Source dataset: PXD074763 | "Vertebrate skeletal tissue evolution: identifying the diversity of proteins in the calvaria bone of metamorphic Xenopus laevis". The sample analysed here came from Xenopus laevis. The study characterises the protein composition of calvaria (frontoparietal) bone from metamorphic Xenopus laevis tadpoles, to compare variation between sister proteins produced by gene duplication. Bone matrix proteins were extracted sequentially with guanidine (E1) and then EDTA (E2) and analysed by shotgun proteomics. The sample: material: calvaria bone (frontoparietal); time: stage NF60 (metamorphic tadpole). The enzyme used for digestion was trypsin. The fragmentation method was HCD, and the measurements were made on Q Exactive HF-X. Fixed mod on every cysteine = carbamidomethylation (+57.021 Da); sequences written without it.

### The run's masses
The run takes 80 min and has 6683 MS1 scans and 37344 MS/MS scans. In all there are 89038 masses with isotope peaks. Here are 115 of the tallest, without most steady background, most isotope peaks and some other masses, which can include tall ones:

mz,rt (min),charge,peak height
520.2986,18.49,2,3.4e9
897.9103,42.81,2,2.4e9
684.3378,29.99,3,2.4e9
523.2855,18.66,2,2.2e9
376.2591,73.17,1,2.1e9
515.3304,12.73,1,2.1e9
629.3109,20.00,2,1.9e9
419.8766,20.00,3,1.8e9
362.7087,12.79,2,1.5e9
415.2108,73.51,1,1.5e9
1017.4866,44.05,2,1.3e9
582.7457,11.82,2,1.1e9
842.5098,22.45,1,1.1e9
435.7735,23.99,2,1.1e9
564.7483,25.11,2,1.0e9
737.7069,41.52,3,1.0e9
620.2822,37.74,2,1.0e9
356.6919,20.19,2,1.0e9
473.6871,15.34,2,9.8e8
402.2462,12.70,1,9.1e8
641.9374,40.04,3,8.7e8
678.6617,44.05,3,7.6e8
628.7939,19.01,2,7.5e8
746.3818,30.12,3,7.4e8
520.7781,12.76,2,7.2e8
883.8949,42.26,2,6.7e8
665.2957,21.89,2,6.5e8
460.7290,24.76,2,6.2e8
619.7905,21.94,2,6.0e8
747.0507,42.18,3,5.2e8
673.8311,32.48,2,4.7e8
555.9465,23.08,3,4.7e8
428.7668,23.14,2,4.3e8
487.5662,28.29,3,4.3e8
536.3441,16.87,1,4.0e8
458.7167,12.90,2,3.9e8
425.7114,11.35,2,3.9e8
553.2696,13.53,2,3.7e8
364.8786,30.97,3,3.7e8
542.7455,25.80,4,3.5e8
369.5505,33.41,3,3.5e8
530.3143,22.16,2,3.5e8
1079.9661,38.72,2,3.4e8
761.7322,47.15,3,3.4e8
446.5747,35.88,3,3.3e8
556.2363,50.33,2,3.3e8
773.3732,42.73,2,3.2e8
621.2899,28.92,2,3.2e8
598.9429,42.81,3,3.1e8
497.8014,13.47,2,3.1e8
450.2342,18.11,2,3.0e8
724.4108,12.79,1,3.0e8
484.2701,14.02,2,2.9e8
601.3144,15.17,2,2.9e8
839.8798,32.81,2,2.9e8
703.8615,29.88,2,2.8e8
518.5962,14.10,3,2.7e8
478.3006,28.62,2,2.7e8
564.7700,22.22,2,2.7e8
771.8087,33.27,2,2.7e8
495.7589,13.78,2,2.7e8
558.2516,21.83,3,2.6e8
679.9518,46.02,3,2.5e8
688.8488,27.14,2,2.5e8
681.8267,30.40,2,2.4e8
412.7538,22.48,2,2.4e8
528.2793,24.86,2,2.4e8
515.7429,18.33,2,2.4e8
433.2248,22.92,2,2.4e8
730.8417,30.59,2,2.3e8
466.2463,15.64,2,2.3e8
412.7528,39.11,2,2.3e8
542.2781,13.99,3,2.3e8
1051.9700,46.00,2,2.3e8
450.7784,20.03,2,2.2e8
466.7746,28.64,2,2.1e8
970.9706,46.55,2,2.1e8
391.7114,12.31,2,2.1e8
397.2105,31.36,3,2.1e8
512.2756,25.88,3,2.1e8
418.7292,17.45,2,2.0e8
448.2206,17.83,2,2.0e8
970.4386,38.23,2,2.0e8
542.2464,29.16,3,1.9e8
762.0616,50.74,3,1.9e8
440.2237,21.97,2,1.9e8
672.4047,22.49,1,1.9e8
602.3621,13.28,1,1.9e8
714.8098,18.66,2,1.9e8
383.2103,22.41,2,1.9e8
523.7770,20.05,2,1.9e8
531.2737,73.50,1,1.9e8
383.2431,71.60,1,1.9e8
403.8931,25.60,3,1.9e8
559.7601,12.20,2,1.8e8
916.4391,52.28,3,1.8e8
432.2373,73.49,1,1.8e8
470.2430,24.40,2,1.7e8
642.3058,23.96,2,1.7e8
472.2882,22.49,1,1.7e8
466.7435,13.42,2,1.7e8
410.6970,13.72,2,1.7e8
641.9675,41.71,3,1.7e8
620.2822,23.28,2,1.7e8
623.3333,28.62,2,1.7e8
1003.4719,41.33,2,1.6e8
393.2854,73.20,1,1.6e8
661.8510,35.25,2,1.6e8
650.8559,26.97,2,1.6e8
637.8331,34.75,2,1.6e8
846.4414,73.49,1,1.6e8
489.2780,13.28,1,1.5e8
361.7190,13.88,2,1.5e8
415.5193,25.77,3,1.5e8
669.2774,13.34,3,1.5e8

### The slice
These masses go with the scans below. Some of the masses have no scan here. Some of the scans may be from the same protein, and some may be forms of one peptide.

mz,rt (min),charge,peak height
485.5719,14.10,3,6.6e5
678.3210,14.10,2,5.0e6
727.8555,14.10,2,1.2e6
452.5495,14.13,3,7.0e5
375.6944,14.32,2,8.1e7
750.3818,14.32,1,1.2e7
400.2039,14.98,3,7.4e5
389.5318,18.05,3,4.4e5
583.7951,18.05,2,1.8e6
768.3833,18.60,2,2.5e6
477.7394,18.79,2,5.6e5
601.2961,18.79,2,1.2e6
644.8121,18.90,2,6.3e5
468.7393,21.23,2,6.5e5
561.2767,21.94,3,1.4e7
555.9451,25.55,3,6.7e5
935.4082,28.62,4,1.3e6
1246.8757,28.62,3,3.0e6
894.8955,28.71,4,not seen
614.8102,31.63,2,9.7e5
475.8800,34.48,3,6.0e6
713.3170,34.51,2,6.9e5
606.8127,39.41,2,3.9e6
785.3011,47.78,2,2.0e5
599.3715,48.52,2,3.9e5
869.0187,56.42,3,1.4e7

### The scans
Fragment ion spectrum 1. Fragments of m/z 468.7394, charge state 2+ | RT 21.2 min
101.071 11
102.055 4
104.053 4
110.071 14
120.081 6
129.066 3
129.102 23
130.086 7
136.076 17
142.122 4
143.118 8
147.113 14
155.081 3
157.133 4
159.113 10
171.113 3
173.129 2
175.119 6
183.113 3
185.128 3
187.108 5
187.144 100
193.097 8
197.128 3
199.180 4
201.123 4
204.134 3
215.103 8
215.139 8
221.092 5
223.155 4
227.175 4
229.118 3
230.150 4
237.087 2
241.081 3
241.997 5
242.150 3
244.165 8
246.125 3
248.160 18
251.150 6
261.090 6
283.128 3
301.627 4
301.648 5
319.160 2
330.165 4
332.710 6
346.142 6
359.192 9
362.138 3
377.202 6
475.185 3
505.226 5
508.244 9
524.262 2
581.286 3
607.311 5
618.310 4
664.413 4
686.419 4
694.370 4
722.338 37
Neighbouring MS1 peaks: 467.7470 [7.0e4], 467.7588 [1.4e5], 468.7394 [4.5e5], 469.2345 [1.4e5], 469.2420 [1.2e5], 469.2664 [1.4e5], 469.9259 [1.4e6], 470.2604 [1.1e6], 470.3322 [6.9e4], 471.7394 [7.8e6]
Putative IDs: {"TIDVMETK": "99%"}
From: Fetuin-B (hrg.L, A0A1L8G9Z5)
Fragment matches:
* 102.055 = imm(E)
* 104.053 = imm(M)
* 129.102 = y1-H2O
* 130.086 = y1-NH3
* 147.113 = y1
* 187.108 = DV-CO internal
* 187.144 = a2
* 197.128 = b2-H2O
* 201.123 = ID-CO internal
* 215.103 = DV internal
* 215.139 = b2
* 229.118 = ID internal
* 230.150 = y2-H2O
* 248.160 = y2
* 261.090 = ME internal
* 330.165 = b3
* 346.142 = DVM internal
* 359.192 = y3-H2O
* 362.138 = MET internal
* 377.202 = y3
* 475.185 = DVME internal
* 508.244 = y4
* 607.311 = y5
* 722.338 = y6

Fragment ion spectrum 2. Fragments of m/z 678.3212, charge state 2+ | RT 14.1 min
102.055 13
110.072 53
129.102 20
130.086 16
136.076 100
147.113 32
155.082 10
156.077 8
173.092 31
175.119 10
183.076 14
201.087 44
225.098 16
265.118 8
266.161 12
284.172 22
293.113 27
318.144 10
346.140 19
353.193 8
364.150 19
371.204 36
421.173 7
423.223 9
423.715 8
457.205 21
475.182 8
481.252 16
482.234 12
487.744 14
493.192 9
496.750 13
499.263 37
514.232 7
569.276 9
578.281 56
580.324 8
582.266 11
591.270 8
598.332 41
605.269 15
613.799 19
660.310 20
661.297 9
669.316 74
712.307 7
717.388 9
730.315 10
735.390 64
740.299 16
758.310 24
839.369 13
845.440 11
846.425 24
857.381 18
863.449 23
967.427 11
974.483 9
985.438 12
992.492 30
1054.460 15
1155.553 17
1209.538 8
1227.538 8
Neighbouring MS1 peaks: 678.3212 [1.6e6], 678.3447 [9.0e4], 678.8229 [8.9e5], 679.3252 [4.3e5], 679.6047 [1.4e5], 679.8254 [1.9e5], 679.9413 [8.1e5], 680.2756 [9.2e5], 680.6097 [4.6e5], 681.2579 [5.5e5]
Putative IDs: {"EAYEQHVQSHK": "99%"}
From: Fetuin-B (hrg.L, A0A1L8G9Z5)
Fragment matches:
* 102.055 = a1
* 110.072 = imm(H)
* 129.102 = y1-H2O
* 130.086 = y1-NH3
* 136.076 = imm(Y)
* 147.113 = y1
* 173.092 = a2
* 183.076 = b2-H2O
* 201.087 = b2
* 225.098 = SH internal
* 265.118 = YE-CO internal
* 266.161 = y2-H2O
* 284.172 = y2
* 293.113 = YE internal
* 346.140 = b3-H2O
* 353.193 = y3-H2O
* 364.150 = b3
* 371.204 = y3
* 421.173 = YEQ internal
* 423.223 = y7-H2O^2
* 423.715 = y7-NH3^2
* 475.182 = b4-H2O
* 481.252 = y4-H2O
* 482.234 = y4-NH3
* 487.744 = y8-H2O^2
* 493.192 = b4
* 496.750 = y8^2
* 499.263 = y4
* 569.276 = y9-H2O^2
* 578.281 = y9^2
* 580.324 = y5-H2O
* 598.332 = y5
* 605.269 = b10^2
* 613.799 = y10^2
* 669.316 = precursor-H2O^2
* 730.315 = a6
* 735.390 = y6
* 740.299 = b6-H2O
* 758.310 = b6
* 839.369 = b7-H2O
* 845.440 = y7-H2O
* 846.425 = y7-NH3
* 857.381 = b7
* 863.449 = y7
* 967.427 = b8-H2O
* 974.483 = y8-H2O
* 985.438 = b8
* 992.492 = y8
* 1054.460 = b9-H2O
* 1155.553 = y9
* 1209.538 = b10

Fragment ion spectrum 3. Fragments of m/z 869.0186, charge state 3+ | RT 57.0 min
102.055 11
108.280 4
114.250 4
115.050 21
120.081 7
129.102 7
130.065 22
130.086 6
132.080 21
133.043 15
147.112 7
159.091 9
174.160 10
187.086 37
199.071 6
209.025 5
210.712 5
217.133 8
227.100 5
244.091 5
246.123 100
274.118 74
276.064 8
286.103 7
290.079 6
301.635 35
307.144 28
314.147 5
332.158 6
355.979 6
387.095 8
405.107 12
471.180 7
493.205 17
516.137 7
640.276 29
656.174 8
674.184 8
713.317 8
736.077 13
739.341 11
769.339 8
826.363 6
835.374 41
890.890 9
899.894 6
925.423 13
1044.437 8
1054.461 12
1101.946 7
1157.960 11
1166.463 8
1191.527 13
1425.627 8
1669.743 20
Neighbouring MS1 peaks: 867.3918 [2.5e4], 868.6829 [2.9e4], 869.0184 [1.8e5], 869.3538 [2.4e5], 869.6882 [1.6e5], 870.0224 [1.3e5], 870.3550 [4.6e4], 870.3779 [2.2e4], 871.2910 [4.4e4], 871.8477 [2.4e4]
Putative IDs: {"SWEDCEEPFSFHEWVFGECK": "99%"}
From: Fetuin-B (hrg.L, A0A1L8G9Z5)
Fragment matches:
* 102.055 = imm(E)
* 120.081 = imm(F)
* 129.102 = y1-H2O
* 130.086 = y1-NH3
* 133.043 = imm(C(cam))
* 147.112 = y1
* 159.091 = imm(W)
* 246.123 = a2
* 274.118 = b2
* 276.064 = DC internal
* 290.079 = CE internal
* 307.144 = y2
* 314.147 = PFS-H2O internal
* 332.158 = PFS internal
* 387.095 = EDC-H2O internal
* 405.107 = EDC internal
* 493.205 = y4
* 640.276 = y5
* 713.317 = y11^2
* 739.341 = y6
* 826.363 = y13-H2O^2
* 835.374 = y13^2
* 890.890 = y14-H2O^2
* 899.894 = y14^2
* 925.423 = y7
* 1044.437 = y16^2
* 1054.461 = y8
* 1101.946 = y17^2
* 1157.960 = y18-NH3^2
* 1166.463 = y18^2
* 1191.527 = y9
* 1425.627 = y11
* 1669.743 = y13

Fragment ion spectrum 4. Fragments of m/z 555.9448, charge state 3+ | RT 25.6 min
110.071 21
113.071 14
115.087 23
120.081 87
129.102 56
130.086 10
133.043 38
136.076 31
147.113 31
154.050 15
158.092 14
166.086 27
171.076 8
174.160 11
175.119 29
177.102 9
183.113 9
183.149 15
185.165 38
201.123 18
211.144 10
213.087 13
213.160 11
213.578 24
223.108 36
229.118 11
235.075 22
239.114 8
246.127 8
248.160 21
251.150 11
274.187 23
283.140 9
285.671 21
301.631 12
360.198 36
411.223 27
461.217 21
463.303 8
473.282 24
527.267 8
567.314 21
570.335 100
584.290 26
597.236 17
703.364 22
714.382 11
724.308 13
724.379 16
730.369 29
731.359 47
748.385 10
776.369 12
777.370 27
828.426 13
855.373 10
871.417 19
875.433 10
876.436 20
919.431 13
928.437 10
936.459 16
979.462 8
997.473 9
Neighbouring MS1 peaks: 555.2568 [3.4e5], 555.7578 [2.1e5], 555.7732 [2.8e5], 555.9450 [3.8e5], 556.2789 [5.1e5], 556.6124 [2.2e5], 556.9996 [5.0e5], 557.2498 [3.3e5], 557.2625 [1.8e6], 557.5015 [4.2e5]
Putative IDs: {"VILHTCPDCPIANR": "99%"}
From: Fetuin-B (hrg.L, A0A1L8G9Z5)
Fragment matches:
* 110.071 = imm(H)
* 133.043 = imm(C(cam))
* 158.092 = y1-NH3
* 175.119 = y1
* 185.165 = a2
* 213.160 = b2
* 285.671 = y5^2
* 360.198 = y3
* 411.223 = b7^2
* 463.303 = b4
* 473.282 = y4
* 570.335 = y5
* 724.379 = b6
* 730.369 = y6
* 936.459 = b8

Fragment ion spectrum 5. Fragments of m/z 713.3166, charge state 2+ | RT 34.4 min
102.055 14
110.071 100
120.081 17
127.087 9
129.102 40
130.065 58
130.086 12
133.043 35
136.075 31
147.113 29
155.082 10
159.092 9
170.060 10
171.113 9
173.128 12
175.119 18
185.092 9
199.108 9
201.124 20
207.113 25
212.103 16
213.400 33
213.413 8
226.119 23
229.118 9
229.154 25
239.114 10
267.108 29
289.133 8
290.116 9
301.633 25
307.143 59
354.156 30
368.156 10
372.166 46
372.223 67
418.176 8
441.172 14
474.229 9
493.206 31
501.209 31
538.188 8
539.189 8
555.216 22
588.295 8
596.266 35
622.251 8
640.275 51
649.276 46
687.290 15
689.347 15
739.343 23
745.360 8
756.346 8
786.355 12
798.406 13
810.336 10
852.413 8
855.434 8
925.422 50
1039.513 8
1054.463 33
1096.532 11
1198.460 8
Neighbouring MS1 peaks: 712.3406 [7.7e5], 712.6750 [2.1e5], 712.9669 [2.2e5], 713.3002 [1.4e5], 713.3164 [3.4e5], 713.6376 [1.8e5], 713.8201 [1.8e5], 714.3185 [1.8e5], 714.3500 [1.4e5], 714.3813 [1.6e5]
Compared with scan 3, this peptide measures about 1179.42 Da lighter. The peaks in common include scan 3's y1, y2, y4, y5, y6, y7 and y8.
Putative IDs: {"SFHEWVFGECK": "99%"}
From: Fetuin-B (hrg.L, A0A1L8G9Z5)
Fragment matches:
* 102.055 = imm(E)
* 110.071 = imm(H)
* 120.081 = imm(F)
* 129.102 = y1-H2O
* 130.086 = y1-NH3
* 133.043 = imm(C(cam))
* 147.113 = y1
* 159.092 = imm(W)
* 207.113 = a2
* 239.114 = HE-CO internal
* 267.108 = HE internal
* 289.133 = y2-H2O
* 290.116 = y2-NH3
* 307.143 = y2
* 354.156 = b3-H2O
* 372.166 = b3
* 418.176 = y3-H2O
* 493.206 = y4
* 501.209 = b4
* 596.266 = y9^2
* 640.275 = y5
* 687.290 = b5
* 739.343 = y6
* 786.355 = b6
* 925.422 = y7
* 1054.463 = y8

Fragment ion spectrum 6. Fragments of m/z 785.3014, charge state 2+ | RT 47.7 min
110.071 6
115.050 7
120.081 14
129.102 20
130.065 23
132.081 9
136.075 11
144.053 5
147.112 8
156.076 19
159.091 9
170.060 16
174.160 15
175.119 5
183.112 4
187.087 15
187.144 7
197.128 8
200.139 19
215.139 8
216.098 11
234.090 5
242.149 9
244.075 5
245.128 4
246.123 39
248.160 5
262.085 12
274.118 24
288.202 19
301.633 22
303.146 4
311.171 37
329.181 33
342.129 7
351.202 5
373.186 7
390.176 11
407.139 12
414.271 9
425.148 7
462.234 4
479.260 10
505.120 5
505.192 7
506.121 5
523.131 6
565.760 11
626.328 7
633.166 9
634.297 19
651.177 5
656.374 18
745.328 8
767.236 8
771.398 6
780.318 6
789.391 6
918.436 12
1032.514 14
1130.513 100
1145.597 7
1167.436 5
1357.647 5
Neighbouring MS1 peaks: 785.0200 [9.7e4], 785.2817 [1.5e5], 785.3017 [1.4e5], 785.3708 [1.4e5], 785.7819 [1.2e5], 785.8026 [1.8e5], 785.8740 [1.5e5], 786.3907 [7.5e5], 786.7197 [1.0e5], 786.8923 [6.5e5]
Against scan 3, this peptide measures about 1035.45 Da lighter. Shared peaks include scan 3's b2. Shifted by that mass: scan 3's y9 to 156.076 (y1 here), y11 to 390.176 (y3 here), y13 to 634.297 (y5 here).
Putative IDs: {"SWEDCEEPFSFH": "90%"}
From: Fetuin-B (hrg.L, A0A1L8G9Z5)
Fragment matches:
* 110.071 = imm(H)
* 120.081 = imm(F)
* 156.076 = y1
* 159.091 = imm(W)
* 246.123 = a2
* 274.118 = b2
* 303.146 = y2
* 390.176 = y3
* 634.297 = y5
* 745.328 = y6-H2O
* 1167.436 = y9

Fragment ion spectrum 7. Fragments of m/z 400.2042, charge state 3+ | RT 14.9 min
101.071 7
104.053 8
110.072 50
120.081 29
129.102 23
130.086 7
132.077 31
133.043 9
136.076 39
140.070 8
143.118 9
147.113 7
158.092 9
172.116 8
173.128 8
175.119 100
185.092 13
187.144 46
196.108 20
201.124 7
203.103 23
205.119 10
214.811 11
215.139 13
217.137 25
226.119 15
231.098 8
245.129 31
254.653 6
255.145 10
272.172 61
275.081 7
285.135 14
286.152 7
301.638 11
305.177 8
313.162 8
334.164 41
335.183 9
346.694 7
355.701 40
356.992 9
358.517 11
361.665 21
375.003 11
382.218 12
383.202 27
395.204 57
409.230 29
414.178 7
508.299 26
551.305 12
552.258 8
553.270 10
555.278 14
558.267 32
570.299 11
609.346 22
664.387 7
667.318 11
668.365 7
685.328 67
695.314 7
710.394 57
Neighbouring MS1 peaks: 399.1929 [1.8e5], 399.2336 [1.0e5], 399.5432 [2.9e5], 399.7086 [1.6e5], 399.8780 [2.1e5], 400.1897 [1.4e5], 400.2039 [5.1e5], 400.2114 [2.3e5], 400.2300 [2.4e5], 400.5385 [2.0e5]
Putative IDs: {"NCTITTVHPR": "99%"}
From: Fetuin-B (hrg.L, A0A1L8G9Z5)
Fragment matches:
* 110.072 = imm(H)
* 133.043 = imm(C(cam))
* 158.092 = y1-NH3
* 175.119 = y1
* 205.119 = y3^2
* 254.653 = y4^2
* 255.145 = y2-NH3
* 272.172 = y2
* 275.081 = b2
* 305.177 = y5^2
* 346.694 = y6-H2O^2
* 355.701 = y6^2
* 409.230 = y3
* 508.299 = y4
* 609.346 = y5
* 710.394 = y6

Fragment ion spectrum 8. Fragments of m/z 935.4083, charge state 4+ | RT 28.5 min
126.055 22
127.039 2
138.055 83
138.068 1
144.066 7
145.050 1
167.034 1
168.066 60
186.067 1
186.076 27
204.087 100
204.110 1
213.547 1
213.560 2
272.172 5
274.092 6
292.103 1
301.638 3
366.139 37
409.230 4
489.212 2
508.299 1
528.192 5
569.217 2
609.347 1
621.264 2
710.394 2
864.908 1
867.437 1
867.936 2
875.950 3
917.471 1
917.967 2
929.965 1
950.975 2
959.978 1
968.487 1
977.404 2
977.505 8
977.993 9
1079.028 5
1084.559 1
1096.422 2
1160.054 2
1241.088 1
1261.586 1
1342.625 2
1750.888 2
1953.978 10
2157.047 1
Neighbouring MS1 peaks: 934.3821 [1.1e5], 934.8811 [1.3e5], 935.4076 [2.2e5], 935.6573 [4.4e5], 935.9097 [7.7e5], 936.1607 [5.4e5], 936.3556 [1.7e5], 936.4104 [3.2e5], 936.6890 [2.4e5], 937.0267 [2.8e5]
Putative IDs: {"LIYYNCTITTVHPR with an N-glycan of about 1988 Da, composition not settled": "90%"}
From: Fetuin-B (hrg.L, A0A1L8G9Z5)
Fragment matches:
* 138.055 = HexNAc fragment
* 144.066 = HexNAc fragment
* 168.066 = HexNAc-2H2O
* 186.076 = HexNAc-H2O
* 204.087 = HexNAc
* 272.172 = y2
* 366.139 = HexHexNAc
* 409.230 = y3
* 489.212 = NCTI internal
* 508.299 = y4
* 528.192 = Hex2HexNAc
* 609.347 = y5
* 710.394 = y6
* 875.950 = Y0^2
* 1079.028 = Y2^2
* 1084.559 = y9
* 1160.054 = Y3^2
* 1241.088 = Y4^2
* 1750.888 = Y0
* 1953.978 = Y1
* 2157.047 = Y2

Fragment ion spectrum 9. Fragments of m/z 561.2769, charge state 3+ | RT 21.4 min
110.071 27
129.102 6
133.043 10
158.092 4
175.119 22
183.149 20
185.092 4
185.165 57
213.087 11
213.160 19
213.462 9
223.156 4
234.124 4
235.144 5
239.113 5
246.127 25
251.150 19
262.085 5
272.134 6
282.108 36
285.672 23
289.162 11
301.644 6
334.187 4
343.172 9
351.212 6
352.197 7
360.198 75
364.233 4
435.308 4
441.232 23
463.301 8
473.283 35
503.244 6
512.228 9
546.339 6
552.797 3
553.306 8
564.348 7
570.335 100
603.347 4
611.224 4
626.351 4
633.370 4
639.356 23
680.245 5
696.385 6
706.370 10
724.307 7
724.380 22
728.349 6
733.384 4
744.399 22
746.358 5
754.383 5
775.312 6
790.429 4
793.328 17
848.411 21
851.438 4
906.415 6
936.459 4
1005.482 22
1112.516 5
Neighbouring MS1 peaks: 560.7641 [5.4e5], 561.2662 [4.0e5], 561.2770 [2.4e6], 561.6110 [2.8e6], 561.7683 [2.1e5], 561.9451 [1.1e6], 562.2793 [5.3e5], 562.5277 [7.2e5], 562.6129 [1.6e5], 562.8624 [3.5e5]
Relative to scan 4, this peptide measures about 16.00 Da heavier. Recurring here: that scan's b2, b4, b6, y1, y3, y4, y5 and y5^2.
Putative IDs: {"VILHTCP[+15.9949]DCPIANR": "70%"}
From: Fetuin-B (hrg.L, A0A1L8G9Z5), if the peptide is right
Fragment matches:
* 110.071 = imm(H)
* 133.043 = imm(C(cam))
* 158.092 = y1-NH3
* 175.119 = y1
* 185.165 = a2
* 213.160 = b2
* 223.156 = LH-CO internal
* 239.113 = HT internal
* 251.150 = LH internal
* 262.085 = TC internal
* 272.134 = y2-NH3
* 285.672 = y5^2
* 289.162 = y2
* 334.187 = LHT-H2O internal
* 343.172 = y3-NH3
* 352.197 = LHT internal
* 360.198 = y3
* 364.233 = ILH internal
* 435.308 = a4
* 463.301 = b4
* 473.283 = y4
* 512.228 = LHTC internal
* 546.339 = b5-H2O
* 553.306 = y5-NH3
* 564.348 = b5
* 570.335 = y5
* 696.385 = a6
* 706.370 = b6-H2O
* 724.380 = b6

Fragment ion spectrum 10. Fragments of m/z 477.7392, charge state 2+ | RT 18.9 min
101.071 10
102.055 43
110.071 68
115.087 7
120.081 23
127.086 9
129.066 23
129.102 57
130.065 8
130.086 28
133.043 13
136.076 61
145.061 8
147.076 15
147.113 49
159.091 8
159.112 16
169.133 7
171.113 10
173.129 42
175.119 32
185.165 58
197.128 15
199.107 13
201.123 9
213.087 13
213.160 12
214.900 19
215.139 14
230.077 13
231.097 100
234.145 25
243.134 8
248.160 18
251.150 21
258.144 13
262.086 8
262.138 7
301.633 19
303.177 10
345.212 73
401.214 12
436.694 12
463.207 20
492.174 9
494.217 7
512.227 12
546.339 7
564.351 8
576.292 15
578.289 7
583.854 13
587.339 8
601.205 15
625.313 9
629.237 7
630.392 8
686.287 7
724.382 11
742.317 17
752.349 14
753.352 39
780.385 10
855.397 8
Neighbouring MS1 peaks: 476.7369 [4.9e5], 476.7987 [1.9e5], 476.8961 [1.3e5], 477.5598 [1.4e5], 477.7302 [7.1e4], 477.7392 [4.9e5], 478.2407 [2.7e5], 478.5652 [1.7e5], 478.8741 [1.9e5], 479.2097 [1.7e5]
Putative IDs: {"VILHTCPD": "99%"}
From: Fetuin-B (hrg.L, A0A1L8G9Z5)
Fragment matches:
* 110.071 = imm(H)
* 133.043 = imm(C(cam))
* 185.165 = a2
* 213.087 = y2-H2O
* 213.160 = b2
* 231.097 = y2
* 492.174 = y4
* 512.227 = LHTC internal
* 546.339 = b5-H2O
* 564.351 = b5
* 629.237 = y5
* 724.382 = b6
* 742.317 = y6
* 855.397 = y7

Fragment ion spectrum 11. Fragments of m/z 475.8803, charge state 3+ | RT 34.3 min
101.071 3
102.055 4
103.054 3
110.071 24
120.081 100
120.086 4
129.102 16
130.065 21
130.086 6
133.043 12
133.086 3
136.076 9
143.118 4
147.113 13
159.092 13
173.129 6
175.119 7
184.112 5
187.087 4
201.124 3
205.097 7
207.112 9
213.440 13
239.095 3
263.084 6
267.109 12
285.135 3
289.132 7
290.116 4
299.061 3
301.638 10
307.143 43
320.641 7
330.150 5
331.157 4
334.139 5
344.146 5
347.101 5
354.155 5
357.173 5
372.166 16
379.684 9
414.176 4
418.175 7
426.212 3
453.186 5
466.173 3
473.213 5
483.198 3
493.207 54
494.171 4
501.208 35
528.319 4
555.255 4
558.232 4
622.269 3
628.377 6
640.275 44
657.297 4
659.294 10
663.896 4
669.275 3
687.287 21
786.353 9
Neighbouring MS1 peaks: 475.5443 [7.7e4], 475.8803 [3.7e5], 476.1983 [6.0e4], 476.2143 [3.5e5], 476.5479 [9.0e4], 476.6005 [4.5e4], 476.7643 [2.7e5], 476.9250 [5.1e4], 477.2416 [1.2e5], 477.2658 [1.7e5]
The same neutral mass as scan 5, at another charge and at about the same time. The peaks in common include scan 5's b3, b4, b5, b6, y1, y2, y4 and y5.
Putative IDs: {"SFHEWVFGECK": "99%"}
From: Fetuin-B (hrg.L, A0A1L8G9Z5)
Fragment matches:
* 102.055 = imm(E)
* 110.071 = imm(H)
* 120.081 = imm(F)
* 129.102 = y1-H2O
* 130.086 = y1-NH3
* 133.043 = imm(C(cam))
* 147.113 = y1
* 159.092 = imm(W)
* 205.097 = FG internal
* 207.112 = a2
* 267.109 = HE internal
* 285.135 = FH internal
* 289.132 = y2-H2O
* 290.116 = y2-NH3
* 307.143 = y2
* 320.641 = y5^2
* 334.139 = FGE internal
* 344.146 = b5^2
* 347.101 = GEC internal
* 354.155 = b3-H2O
* 372.166 = b3
* 414.176 = FHE internal
* 418.175 = y3-H2O
* 453.186 = HEW internal
* 473.213 = a4
* 483.198 = b4-H2O
* 493.207 = y4
* 494.171 = FGEC internal
* 501.208 = b4
* 622.269 = y5-H2O
* 640.275 = y5
* 659.294 = a5
* 669.275 = b5-H2O
* 687.287 = b5
* 786.353 = b6

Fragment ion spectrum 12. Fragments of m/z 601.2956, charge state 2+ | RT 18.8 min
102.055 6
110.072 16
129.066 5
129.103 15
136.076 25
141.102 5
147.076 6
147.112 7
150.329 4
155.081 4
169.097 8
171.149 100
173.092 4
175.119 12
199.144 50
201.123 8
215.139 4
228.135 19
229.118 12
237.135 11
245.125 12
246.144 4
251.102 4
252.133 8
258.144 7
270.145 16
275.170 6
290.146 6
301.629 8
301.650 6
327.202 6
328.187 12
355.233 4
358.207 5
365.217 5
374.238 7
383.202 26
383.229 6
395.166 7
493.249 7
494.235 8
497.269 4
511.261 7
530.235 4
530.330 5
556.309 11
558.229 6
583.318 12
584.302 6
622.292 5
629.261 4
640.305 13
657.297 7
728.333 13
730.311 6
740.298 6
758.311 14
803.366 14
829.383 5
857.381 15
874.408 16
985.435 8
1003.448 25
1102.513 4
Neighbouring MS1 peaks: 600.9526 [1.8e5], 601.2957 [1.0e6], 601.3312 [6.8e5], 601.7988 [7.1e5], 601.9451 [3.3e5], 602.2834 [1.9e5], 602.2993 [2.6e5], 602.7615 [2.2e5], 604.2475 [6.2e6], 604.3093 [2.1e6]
Putative IDs: {"VVEAYEQHVQ": "99%"}
From: Fetuin-B (hrg.L, A0A1L8G9Z5)
Fragment matches:
* 102.055 = imm(E)
* 110.072 = imm(H)
* 129.066 = y1-H2O
* 136.076 = imm(Y)
* 147.076 = y1
* 171.149 = a2
* 199.144 = b2
* 228.135 = y2-H2O
* 229.118 = y2-NH3
* 237.135 = HV internal
* 246.144 = y2
* 328.187 = b3
* 383.202 = y3
* 395.166 = EQH internal
* 493.249 = y4-H2O
* 494.235 = y4-NH3
* 511.261 = y4
* 558.229 = YEQH internal
* 622.292 = y5-H2O
* 640.305 = y5
* 803.366 = y6
* 857.381 = y7-NH3
* 874.408 = y7
* 985.435 = y8-H2O
* 1003.448 = y8
* 1102.513 = y9

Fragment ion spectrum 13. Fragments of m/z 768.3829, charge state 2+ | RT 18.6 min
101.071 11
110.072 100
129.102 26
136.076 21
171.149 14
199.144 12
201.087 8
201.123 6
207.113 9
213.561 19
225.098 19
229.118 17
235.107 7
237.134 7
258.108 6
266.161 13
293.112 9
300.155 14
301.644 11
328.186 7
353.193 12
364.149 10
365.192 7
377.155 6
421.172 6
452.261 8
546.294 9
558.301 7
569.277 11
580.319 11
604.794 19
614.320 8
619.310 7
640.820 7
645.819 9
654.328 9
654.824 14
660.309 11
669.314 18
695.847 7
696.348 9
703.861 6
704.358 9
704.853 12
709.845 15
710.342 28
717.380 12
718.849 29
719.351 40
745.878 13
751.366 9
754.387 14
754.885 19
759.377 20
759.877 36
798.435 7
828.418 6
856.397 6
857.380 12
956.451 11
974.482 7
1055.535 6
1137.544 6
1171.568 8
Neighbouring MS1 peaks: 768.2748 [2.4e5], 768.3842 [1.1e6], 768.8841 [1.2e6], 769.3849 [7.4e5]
Putative IDs: unknown

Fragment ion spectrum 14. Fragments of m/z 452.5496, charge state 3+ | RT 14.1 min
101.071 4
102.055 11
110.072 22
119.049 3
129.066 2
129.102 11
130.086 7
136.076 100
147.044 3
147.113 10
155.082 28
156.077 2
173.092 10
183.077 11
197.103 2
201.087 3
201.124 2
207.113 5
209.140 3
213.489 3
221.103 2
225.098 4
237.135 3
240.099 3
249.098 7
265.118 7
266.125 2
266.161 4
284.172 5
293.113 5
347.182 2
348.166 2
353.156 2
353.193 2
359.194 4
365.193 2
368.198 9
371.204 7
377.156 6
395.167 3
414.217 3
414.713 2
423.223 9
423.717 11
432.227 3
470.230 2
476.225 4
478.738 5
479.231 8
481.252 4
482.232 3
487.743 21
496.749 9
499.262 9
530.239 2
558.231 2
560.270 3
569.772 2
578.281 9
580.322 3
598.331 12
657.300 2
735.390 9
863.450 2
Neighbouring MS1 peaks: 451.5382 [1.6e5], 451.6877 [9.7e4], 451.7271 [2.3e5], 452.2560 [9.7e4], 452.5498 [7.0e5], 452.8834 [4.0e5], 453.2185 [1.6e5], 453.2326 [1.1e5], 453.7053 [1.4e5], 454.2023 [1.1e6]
The same neutral mass as scan 2, in a different charge state and at about the same time. Shared peaks include scan 2's y2, y3, y4, y5, y6, y7, y8^2 and y9^2.
Putative IDs: {"EAYEQHVQSHK": "99%"}
From: Fetuin-B (hrg.L, A0A1L8G9Z5)
Fragment matches:
* 101.071 = imm(Q)
* 102.055 = a1
* 110.072 = imm(H)
* 129.102 = y1-H2O
* 130.086 = y1-NH3
* 136.076 = imm(Y)
* 147.113 = y1
* 173.092 = a2
* 183.077 = b2-H2O
* 197.103 = SH-CO internal
* 201.087 = b2
* 209.140 = HV-CO internal
* 225.098 = SH internal
* 237.135 = HV internal
* 265.118 = YE-CO internal
* 266.125 = QH internal
* 266.161 = y2-H2O
* 284.172 = y2
* 293.113 = YE internal
* 353.156 = QSH internal
* 353.193 = y3-H2O
* 359.194 = y6-H2O^2
* 365.193 = QHV internal
* 368.198 = y6^2
* 371.204 = y3
* 377.156 = EQH-H2O internal
* 395.167 = EQH internal
* 423.223 = y7-H2O^2
* 423.717 = y7-NH3^2
* 432.227 = y7^2
* 481.252 = y4-H2O
* 482.232 = y4-NH3
* 487.743 = y8-H2O^2
* 496.749 = y8^2
* 499.262 = y4
* 558.231 = YEQH internal
* 569.772 = y9-NH3^2
* 578.281 = y9^2
* 580.322 = y5-H2O
* 598.331 = y5
* 735.390 = y6
* 863.450 = y7

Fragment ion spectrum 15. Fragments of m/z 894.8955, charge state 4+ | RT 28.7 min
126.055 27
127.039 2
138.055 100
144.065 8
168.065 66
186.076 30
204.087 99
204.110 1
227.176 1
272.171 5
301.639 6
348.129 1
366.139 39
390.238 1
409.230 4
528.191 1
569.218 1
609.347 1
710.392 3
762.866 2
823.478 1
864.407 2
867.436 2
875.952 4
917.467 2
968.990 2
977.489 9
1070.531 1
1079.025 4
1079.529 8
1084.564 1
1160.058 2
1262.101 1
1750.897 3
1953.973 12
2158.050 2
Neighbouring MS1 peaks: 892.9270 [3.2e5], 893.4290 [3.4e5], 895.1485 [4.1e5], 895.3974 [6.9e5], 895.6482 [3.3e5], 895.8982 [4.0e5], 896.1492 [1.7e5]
Putative IDs: {"LIYYN[+1825.6610]CTITTVHPR": "90%"}
From: Fetuin-B (hrg.L, A0A1L8G9Z5)
Fragment matches:
* 138.055 = HexNAc fragment
* 144.065 = HexNAc fragment
* 168.065 = HexNAc-2H2O
* 186.076 = HexNAc-H2O
* 204.087 = HexNAc
* 227.176 = b2
* 272.171 = y2
* 366.139 = HexHexNAc
* 390.238 = b3
* 409.230 = y3
* 528.191 = Hex2HexNAc
* 609.347 = y5
* 710.392 = y6
* 762.866 = y12^2
* 823.478 = y7
* 875.952 = Y0^2
* 977.489 = Y1^2
* 1079.025 = Y2^2
* 1079.529 = Y2^2 13C
* 1084.564 = y9
* 1160.058 = Y3^2
* 1750.897 = Y0
* 1953.973 = Y1

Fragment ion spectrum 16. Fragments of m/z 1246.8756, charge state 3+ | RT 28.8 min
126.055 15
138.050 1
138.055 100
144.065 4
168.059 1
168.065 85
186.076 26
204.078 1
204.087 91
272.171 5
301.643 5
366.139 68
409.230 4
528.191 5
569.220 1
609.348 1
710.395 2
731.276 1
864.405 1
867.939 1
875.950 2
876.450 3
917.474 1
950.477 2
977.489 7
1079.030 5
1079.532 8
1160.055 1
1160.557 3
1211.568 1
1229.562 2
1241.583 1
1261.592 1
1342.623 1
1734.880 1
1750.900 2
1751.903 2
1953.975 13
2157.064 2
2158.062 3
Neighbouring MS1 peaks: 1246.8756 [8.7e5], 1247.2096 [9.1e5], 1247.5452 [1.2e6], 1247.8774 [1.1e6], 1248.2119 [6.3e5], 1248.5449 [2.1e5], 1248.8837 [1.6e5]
Putative IDs: {"LIYYN[+1987.7138]CTITTVHPR": "90%"}
From: Fetuin-B (hrg.L, A0A1L8G9Z5)
Fragment matches:
* 138.055 = HexNAc fragment
* 144.065 = HexNAc fragment
* 168.065 = HexNAc-2H2O
* 186.076 = HexNAc-H2O
* 204.087 = HexNAc
* 272.171 = y2
* 366.139 = HexHexNAc
* 409.230 = y3
* 528.191 = Hex2HexNAc
* 609.348 = y5
* 710.395 = y6
* 875.950 = Y0^2
* 876.450 = Y0^2 13C
* 977.489 = Y1^2
* 1079.030 = Y2^2
* 1079.532 = Y2^2 13C
* 1160.055 = Y3^2
* 1750.900 = Y0
* 1751.903 = Y0 13C
* 1953.975 = Y1
* 2157.064 = Y2
* 2158.062 = Y2 13C

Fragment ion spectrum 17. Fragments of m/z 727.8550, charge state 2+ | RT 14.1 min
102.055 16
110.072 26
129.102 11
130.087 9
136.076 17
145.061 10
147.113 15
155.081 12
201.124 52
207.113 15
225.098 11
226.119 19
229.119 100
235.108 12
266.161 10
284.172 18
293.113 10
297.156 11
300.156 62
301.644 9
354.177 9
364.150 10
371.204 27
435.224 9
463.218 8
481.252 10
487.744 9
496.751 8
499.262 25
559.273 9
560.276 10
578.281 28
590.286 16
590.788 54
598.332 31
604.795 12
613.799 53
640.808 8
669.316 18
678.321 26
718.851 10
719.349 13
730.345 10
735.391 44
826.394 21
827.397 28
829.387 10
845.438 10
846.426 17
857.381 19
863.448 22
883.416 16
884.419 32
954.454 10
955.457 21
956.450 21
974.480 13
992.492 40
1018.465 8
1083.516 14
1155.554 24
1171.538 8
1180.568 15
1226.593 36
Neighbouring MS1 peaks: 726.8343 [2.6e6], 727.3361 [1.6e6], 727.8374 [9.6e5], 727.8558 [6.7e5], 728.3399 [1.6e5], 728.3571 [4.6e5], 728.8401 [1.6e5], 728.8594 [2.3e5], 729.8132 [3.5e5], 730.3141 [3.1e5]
Compared with scan 2, this peptide measures about 99.07 Da heavier. The two peak together, so the shorter may have broken off the longer in the ion source. Recurring here: that scan's y5, y6, y7, y8, y8^2, y9, y9^2 and y10^2. Moved by the same mass: scan 2's b2 to 300.156 (b3 here), b3 to 463.218 (b4 here), b6 to 857.381 (b7 here), b7 to 956.450 (b8 here).
Putative IDs: {"VEAYEQHVQSHK": "99%"}
From: Fetuin-B (hrg.L, A0A1L8G9Z5)
Fragment matches:
* 102.055 = imm(E)
* 110.072 = imm(H)
* 129.102 = y1-H2O
* 130.087 = y1-NH3
* 136.076 = imm(Y)
* 147.113 = y1
* 201.124 = a2
* 207.113 = AY-CO internal
* 225.098 = SH internal
* 229.119 = b2
* 235.108 = AY internal
* 266.161 = y2-H2O
* 284.172 = y2
* 293.113 = YE internal
* 300.156 = b3
* 354.177 = y3-NH3
* 364.150 = EAY internal
* 371.204 = y3
* 435.224 = a4
* 463.218 = b4
* 481.252 = y4-H2O
* 487.744 = y8-H2O^2
* 496.751 = y8^2
* 499.262 = y4
* 578.281 = y9^2
* 598.332 = y5
* 604.795 = y10-H2O^2
* 613.799 = y10^2
* 669.316 = y11-H2O^2
* 678.321 = y11^2
* 718.851 = precursor-H2O^2
* 719.349 = precursor-NH3^2
* 735.391 = y6
* 829.387 = a7
* 845.438 = y7-H2O
* 846.426 = y7-NH3
* 857.381 = b7
* 863.448 = y7
* 956.450 = b8
* 974.480 = y8-H2O
* 992.492 = y8
* 1155.554 = y9
* 1171.538 = b10
* 1226.593 = y10

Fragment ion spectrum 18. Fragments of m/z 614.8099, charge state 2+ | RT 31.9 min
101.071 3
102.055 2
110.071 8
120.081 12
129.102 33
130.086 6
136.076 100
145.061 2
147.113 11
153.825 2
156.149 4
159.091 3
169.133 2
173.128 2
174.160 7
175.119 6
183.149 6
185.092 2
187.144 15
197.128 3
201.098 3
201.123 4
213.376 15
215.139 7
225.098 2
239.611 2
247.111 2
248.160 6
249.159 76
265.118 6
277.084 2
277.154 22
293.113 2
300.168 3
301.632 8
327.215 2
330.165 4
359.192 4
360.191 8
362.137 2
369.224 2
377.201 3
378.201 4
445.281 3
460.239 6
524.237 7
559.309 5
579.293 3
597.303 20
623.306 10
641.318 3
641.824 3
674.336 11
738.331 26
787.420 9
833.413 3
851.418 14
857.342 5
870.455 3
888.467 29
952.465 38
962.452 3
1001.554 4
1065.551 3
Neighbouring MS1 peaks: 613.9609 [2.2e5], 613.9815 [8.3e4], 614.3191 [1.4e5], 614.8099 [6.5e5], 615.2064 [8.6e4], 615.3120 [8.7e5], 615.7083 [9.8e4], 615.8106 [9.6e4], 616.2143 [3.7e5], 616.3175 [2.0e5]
Compared with scan 1, the neutral mass is about 292.14 Da heavier. The peaks in common include that scan's y1, y2 and y3.
Putative IDs: {"YLTIDVM[+15.9949]ETK": "99%"}
From: Fetuin-B (hrg.L, A0A1L8G9Z5)
Fragment matches:
* 102.055 = imm(E)
* 129.102 = y1-H2O
* 130.086 = y1-NH3
* 136.076 = imm(Y)
* 147.113 = y1
* 187.144 = LT-CO internal
* 197.128 = LT-H2O internal
* 215.139 = LT internal
* 247.111 = VM[+15.9949] internal
* 248.160 = y2
* 249.159 = a2
* 277.084 = M[+15.9949]E internal
* 277.154 = b2
* 330.165 = TID internal
* 359.192 = y3-H2O
* 360.191 = b3-H2O
* 362.137 = DVM[+15.9949] internal
* 377.201 = y3
* 378.201 = b3
* 460.239 = y4-CH4SO
* 524.237 = y4
* 559.309 = y5-CH4SO
* 623.306 = y5
* 674.336 = y6-CH4SO
* 738.331 = y6
* 787.420 = y7-CH4SO
* 833.413 = y7-H2O
* 851.418 = y7
* 888.467 = y8-CH4SO
* 952.465 = y8
* 1001.554 = y9-CH4SO
* 1065.551 = y9

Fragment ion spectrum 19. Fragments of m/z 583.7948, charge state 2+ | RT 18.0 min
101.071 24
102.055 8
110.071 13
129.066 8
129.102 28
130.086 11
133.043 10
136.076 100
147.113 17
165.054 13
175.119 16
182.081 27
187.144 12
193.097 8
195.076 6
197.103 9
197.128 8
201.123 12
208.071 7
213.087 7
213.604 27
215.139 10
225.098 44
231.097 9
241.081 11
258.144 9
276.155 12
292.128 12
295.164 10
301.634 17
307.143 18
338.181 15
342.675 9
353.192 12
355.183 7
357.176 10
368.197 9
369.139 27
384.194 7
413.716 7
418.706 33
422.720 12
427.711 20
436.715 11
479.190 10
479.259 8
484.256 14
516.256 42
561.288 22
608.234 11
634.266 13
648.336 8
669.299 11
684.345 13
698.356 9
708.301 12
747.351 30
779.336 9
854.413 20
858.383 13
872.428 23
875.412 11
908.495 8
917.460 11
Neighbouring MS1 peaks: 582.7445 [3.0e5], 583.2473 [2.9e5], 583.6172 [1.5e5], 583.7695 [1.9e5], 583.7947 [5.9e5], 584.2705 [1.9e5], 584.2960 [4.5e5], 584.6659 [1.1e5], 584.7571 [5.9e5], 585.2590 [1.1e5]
Putative IDs: {"SHKYPASTIY": "99%"}
From: Fetuin-B (hrg.L, A0A1L8G9Z5)
Fragment matches:
* 110.071 = imm(H)
* 136.076 = imm(Y)
* 182.081 = y1
* 197.103 = a2
* 225.098 = b2
* 295.164 = y2
* 342.675 = b6^2
* 353.192 = b3
* 357.176 = PAST internal
* 427.711 = b8-H2O^2
* 436.715 = b8^2
* 484.256 = b9-H2O^2
* 516.256 = b4
* 684.345 = b6
* 854.413 = b8-H2O
* 872.428 = b8

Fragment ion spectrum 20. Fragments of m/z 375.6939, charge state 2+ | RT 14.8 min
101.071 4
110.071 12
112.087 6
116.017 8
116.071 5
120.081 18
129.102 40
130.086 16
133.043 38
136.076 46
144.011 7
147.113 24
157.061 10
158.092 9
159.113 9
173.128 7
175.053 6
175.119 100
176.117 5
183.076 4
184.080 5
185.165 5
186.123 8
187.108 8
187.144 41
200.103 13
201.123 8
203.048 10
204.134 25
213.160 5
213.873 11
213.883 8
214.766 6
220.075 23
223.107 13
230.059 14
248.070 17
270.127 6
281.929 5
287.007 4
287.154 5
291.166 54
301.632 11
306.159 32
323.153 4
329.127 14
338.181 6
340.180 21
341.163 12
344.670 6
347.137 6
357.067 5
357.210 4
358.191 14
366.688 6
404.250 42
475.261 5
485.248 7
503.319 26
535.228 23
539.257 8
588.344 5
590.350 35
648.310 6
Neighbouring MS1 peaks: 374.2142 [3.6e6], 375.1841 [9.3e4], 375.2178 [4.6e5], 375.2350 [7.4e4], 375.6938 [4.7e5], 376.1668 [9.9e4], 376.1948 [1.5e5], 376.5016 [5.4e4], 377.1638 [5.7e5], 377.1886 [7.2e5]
Putative IDs: {"CSVLSGK": "98%"}
From: Fetuin-B (hrg.L, A0A1L8G9Z5)
Fragment matches:
* 129.102 = y1-H2O
* 130.086 = y1-NH3
* 133.043 = a1
* 147.113 = y1
* 186.123 = y2-H2O
* 187.108 = y2-NH3
* 204.134 = y2
* 220.075 = a2
* 230.059 = b2-H2O
* 248.070 = b2
* 291.166 = y3
* 329.127 = b3-H2O
* 347.137 = b3
* 366.688 = precursor-H2O^2
* 404.250 = y4
* 503.319 = y5
* 590.350 = y6

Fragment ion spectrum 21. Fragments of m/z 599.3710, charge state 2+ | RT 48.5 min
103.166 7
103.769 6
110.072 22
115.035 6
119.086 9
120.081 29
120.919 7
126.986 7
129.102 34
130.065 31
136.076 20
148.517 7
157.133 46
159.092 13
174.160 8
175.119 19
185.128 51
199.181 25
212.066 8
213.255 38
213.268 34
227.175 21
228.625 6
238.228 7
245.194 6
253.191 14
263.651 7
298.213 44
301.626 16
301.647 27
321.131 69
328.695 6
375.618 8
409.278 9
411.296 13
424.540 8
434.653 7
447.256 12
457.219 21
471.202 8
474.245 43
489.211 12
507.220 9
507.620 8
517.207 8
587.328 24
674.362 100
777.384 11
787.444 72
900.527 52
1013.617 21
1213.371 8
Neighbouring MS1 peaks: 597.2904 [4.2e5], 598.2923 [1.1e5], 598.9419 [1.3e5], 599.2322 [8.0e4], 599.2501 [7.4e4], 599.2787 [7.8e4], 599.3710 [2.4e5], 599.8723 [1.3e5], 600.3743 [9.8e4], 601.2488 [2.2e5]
Putative IDs: {"AIILISLP[+15.9949]WR": "45%", "AIILISLPW[+15.9949]R": "25%"}
From: Fetuin-B (hrg.L, A0A1L8G9Z5), if the peptide is right
Fragment matches (first sequence):
* 157.133 = a2
* 159.092 = imm(W)
* 175.119 = y1
* 185.128 = b2
* 199.181 = II-CO internal
* 227.175 = II internal
* 298.213 = b3
* 411.296 = b4
* 457.219 = y3-NH3
* 474.245 = y3
* 587.328 = y4
* 674.362 = y5
* 787.444 = y6
* 900.527 = y7
* 1013.617 = y8

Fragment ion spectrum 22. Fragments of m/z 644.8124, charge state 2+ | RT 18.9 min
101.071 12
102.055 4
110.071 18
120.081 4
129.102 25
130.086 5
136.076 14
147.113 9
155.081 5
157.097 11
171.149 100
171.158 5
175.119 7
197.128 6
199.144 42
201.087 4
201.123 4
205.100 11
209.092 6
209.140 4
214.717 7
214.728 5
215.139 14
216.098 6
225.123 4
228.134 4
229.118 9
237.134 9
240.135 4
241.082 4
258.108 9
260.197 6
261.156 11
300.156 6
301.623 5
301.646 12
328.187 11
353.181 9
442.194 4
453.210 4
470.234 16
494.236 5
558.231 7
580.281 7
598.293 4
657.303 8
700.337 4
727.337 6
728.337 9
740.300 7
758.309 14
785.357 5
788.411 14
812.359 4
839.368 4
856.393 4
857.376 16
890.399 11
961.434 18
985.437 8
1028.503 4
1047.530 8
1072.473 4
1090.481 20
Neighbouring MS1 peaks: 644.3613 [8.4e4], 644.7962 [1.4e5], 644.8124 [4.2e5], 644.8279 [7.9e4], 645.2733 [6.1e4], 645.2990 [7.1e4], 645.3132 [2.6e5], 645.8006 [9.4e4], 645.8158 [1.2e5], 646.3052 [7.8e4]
Against scan 12, this peptide measures about 87.03 Da heavier. The peaks in common include that scan's b2 and b3. Shifted by that mass: that scan's y3 to 470.234 (y4 here), y4 to 598.293 (y5 here), y5 to 727.337 (y6 here), y6 to 890.399 (y7 here), y7 to 961.434 (y8 here).
Putative IDs: {"VVEAYEQHVQS": "99%"}
From: Fetuin-B (hrg.L, A0A1L8G9Z5)
Fragment matches:
* 101.071 = imm(Q)
* 102.055 = imm(E)
* 110.071 = imm(H)
* 136.076 = imm(Y)
* 171.149 = a2
* 199.144 = b2
* 201.087 = EA internal
* 201.123 = VE-CO internal
* 209.140 = HV-CO internal
* 216.098 = y2-H2O
* 228.134 = VQ internal
* 229.118 = VE internal
* 237.134 = HV internal
* 258.108 = EQ internal
* 300.156 = VEA internal
* 328.187 = b3
* 453.210 = y4-NH3
* 470.234 = y4
* 494.236 = EQHV internal
* 558.231 = YEQH internal
* 580.281 = y5-H2O
* 598.293 = y5
* 727.337 = y6
* 890.399 = y7
* 961.434 = y8
* 1072.473 = y9-H2O
* 1090.481 = y9

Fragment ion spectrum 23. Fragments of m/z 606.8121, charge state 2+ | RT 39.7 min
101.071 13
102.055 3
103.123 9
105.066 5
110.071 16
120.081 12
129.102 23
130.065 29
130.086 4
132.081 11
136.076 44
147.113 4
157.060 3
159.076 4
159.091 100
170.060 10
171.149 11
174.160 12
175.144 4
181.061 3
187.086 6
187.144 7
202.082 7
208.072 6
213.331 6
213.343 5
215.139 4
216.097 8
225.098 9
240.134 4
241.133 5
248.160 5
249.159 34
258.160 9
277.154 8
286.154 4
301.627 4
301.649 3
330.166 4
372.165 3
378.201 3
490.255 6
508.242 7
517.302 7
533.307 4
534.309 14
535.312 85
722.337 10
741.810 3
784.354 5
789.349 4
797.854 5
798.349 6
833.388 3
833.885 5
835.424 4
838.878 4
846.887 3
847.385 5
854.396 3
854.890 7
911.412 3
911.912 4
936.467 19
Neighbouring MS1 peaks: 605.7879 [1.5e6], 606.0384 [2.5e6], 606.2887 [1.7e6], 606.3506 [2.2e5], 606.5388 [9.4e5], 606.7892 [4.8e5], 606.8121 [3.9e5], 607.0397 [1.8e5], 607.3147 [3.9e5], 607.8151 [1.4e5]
Relative to scan 18, this peptide measures about 16.00 Da lighter. The peaks in common include scan 18's b2, b3, y1 and y2. Shifted by that mass: that scan's y4 to 508.242, y6 to 722.337, y7 to 835.424, y8 to 936.467.
Putative IDs: {"YLTIDVMETK": "90%"}
From: Fetuin-B (hrg.L, A0A1L8G9Z5)
Fragment matches:
* 102.055 = imm(E)
* 129.102 = y1-H2O
* 130.086 = y1-NH3
* 136.076 = imm(Y)
* 147.113 = y1
* 248.160 = y2
* 249.159 = a2
* 277.154 = b2
* 330.166 = TID internal
* 378.201 = b3
* 508.242 = y4
* 722.337 = y6
* 835.424 = y7
* 936.467 = y8

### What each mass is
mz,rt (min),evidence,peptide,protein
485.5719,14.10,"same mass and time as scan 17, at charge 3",VEAYEQHVQSHK,hrg.L
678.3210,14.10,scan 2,EAYEQHVQSHK,hrg.L
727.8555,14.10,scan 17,VEAYEQHVQSHK,hrg.L
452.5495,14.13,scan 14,EAYEQHVQSHK,hrg.L
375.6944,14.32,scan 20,CSVLSGK,hrg.L
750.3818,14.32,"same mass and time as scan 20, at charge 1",CSVLSGK,hrg.L
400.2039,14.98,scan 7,NCTITTVHPR,hrg.L
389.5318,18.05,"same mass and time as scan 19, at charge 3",SHKYPASTIY,hrg.L
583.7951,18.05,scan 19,SHKYPASTIY,hrg.L
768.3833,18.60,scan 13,no label,-
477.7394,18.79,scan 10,VILHTCPD,hrg.L
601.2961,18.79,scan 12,VVEAYEQHVQ,hrg.L
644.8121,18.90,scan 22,VVEAYEQHVQS,hrg.L
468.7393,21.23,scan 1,TIDVMETK,hrg.L
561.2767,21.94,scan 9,VILHTCP[+15.9949]DCPIANR (uncertain),"hrg.L, if the peptide is right"
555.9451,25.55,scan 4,VILHTCPDCPIANR,hrg.L
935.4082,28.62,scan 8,"LIYYNCTITTVHPR, glycosylated (about 1988 Da of glycan, composition uncertain)",hrg.L
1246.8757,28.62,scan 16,LIYYN[+1987.7138]CTITTVHPR,hrg.L
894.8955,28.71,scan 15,LIYYN[+1825.6610]CTITTVHPR,hrg.L
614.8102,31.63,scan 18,YLTIDVM[+15.9949]ETK,hrg.L
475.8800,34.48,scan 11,SFHEWVFGECK,hrg.L
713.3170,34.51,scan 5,SFHEWVFGECK,hrg.L
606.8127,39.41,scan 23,YLTIDVMETK,hrg.L
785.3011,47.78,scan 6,SWEDCEEPFSFH,hrg.L
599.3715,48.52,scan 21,AIILISLP[+15.9949]WR (only a guess),"hrg.L, if the peptide is right"
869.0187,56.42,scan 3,SWEDCEEPFSFHEWVFGECK,hrg.L

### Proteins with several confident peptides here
- Scans 1, 2, 3, 4, 5, 6, 7, 8, 10, 11, 12, 14, 15, 16, 17, 18, 19, 20, 22 and 23: 15 peptides of Fetuin-B (hrg.L, A0A1L8G9Z5). These scans cover residues 60-116 and 130-157 of its 454 residues. Scans 9 and 21 may belong here too.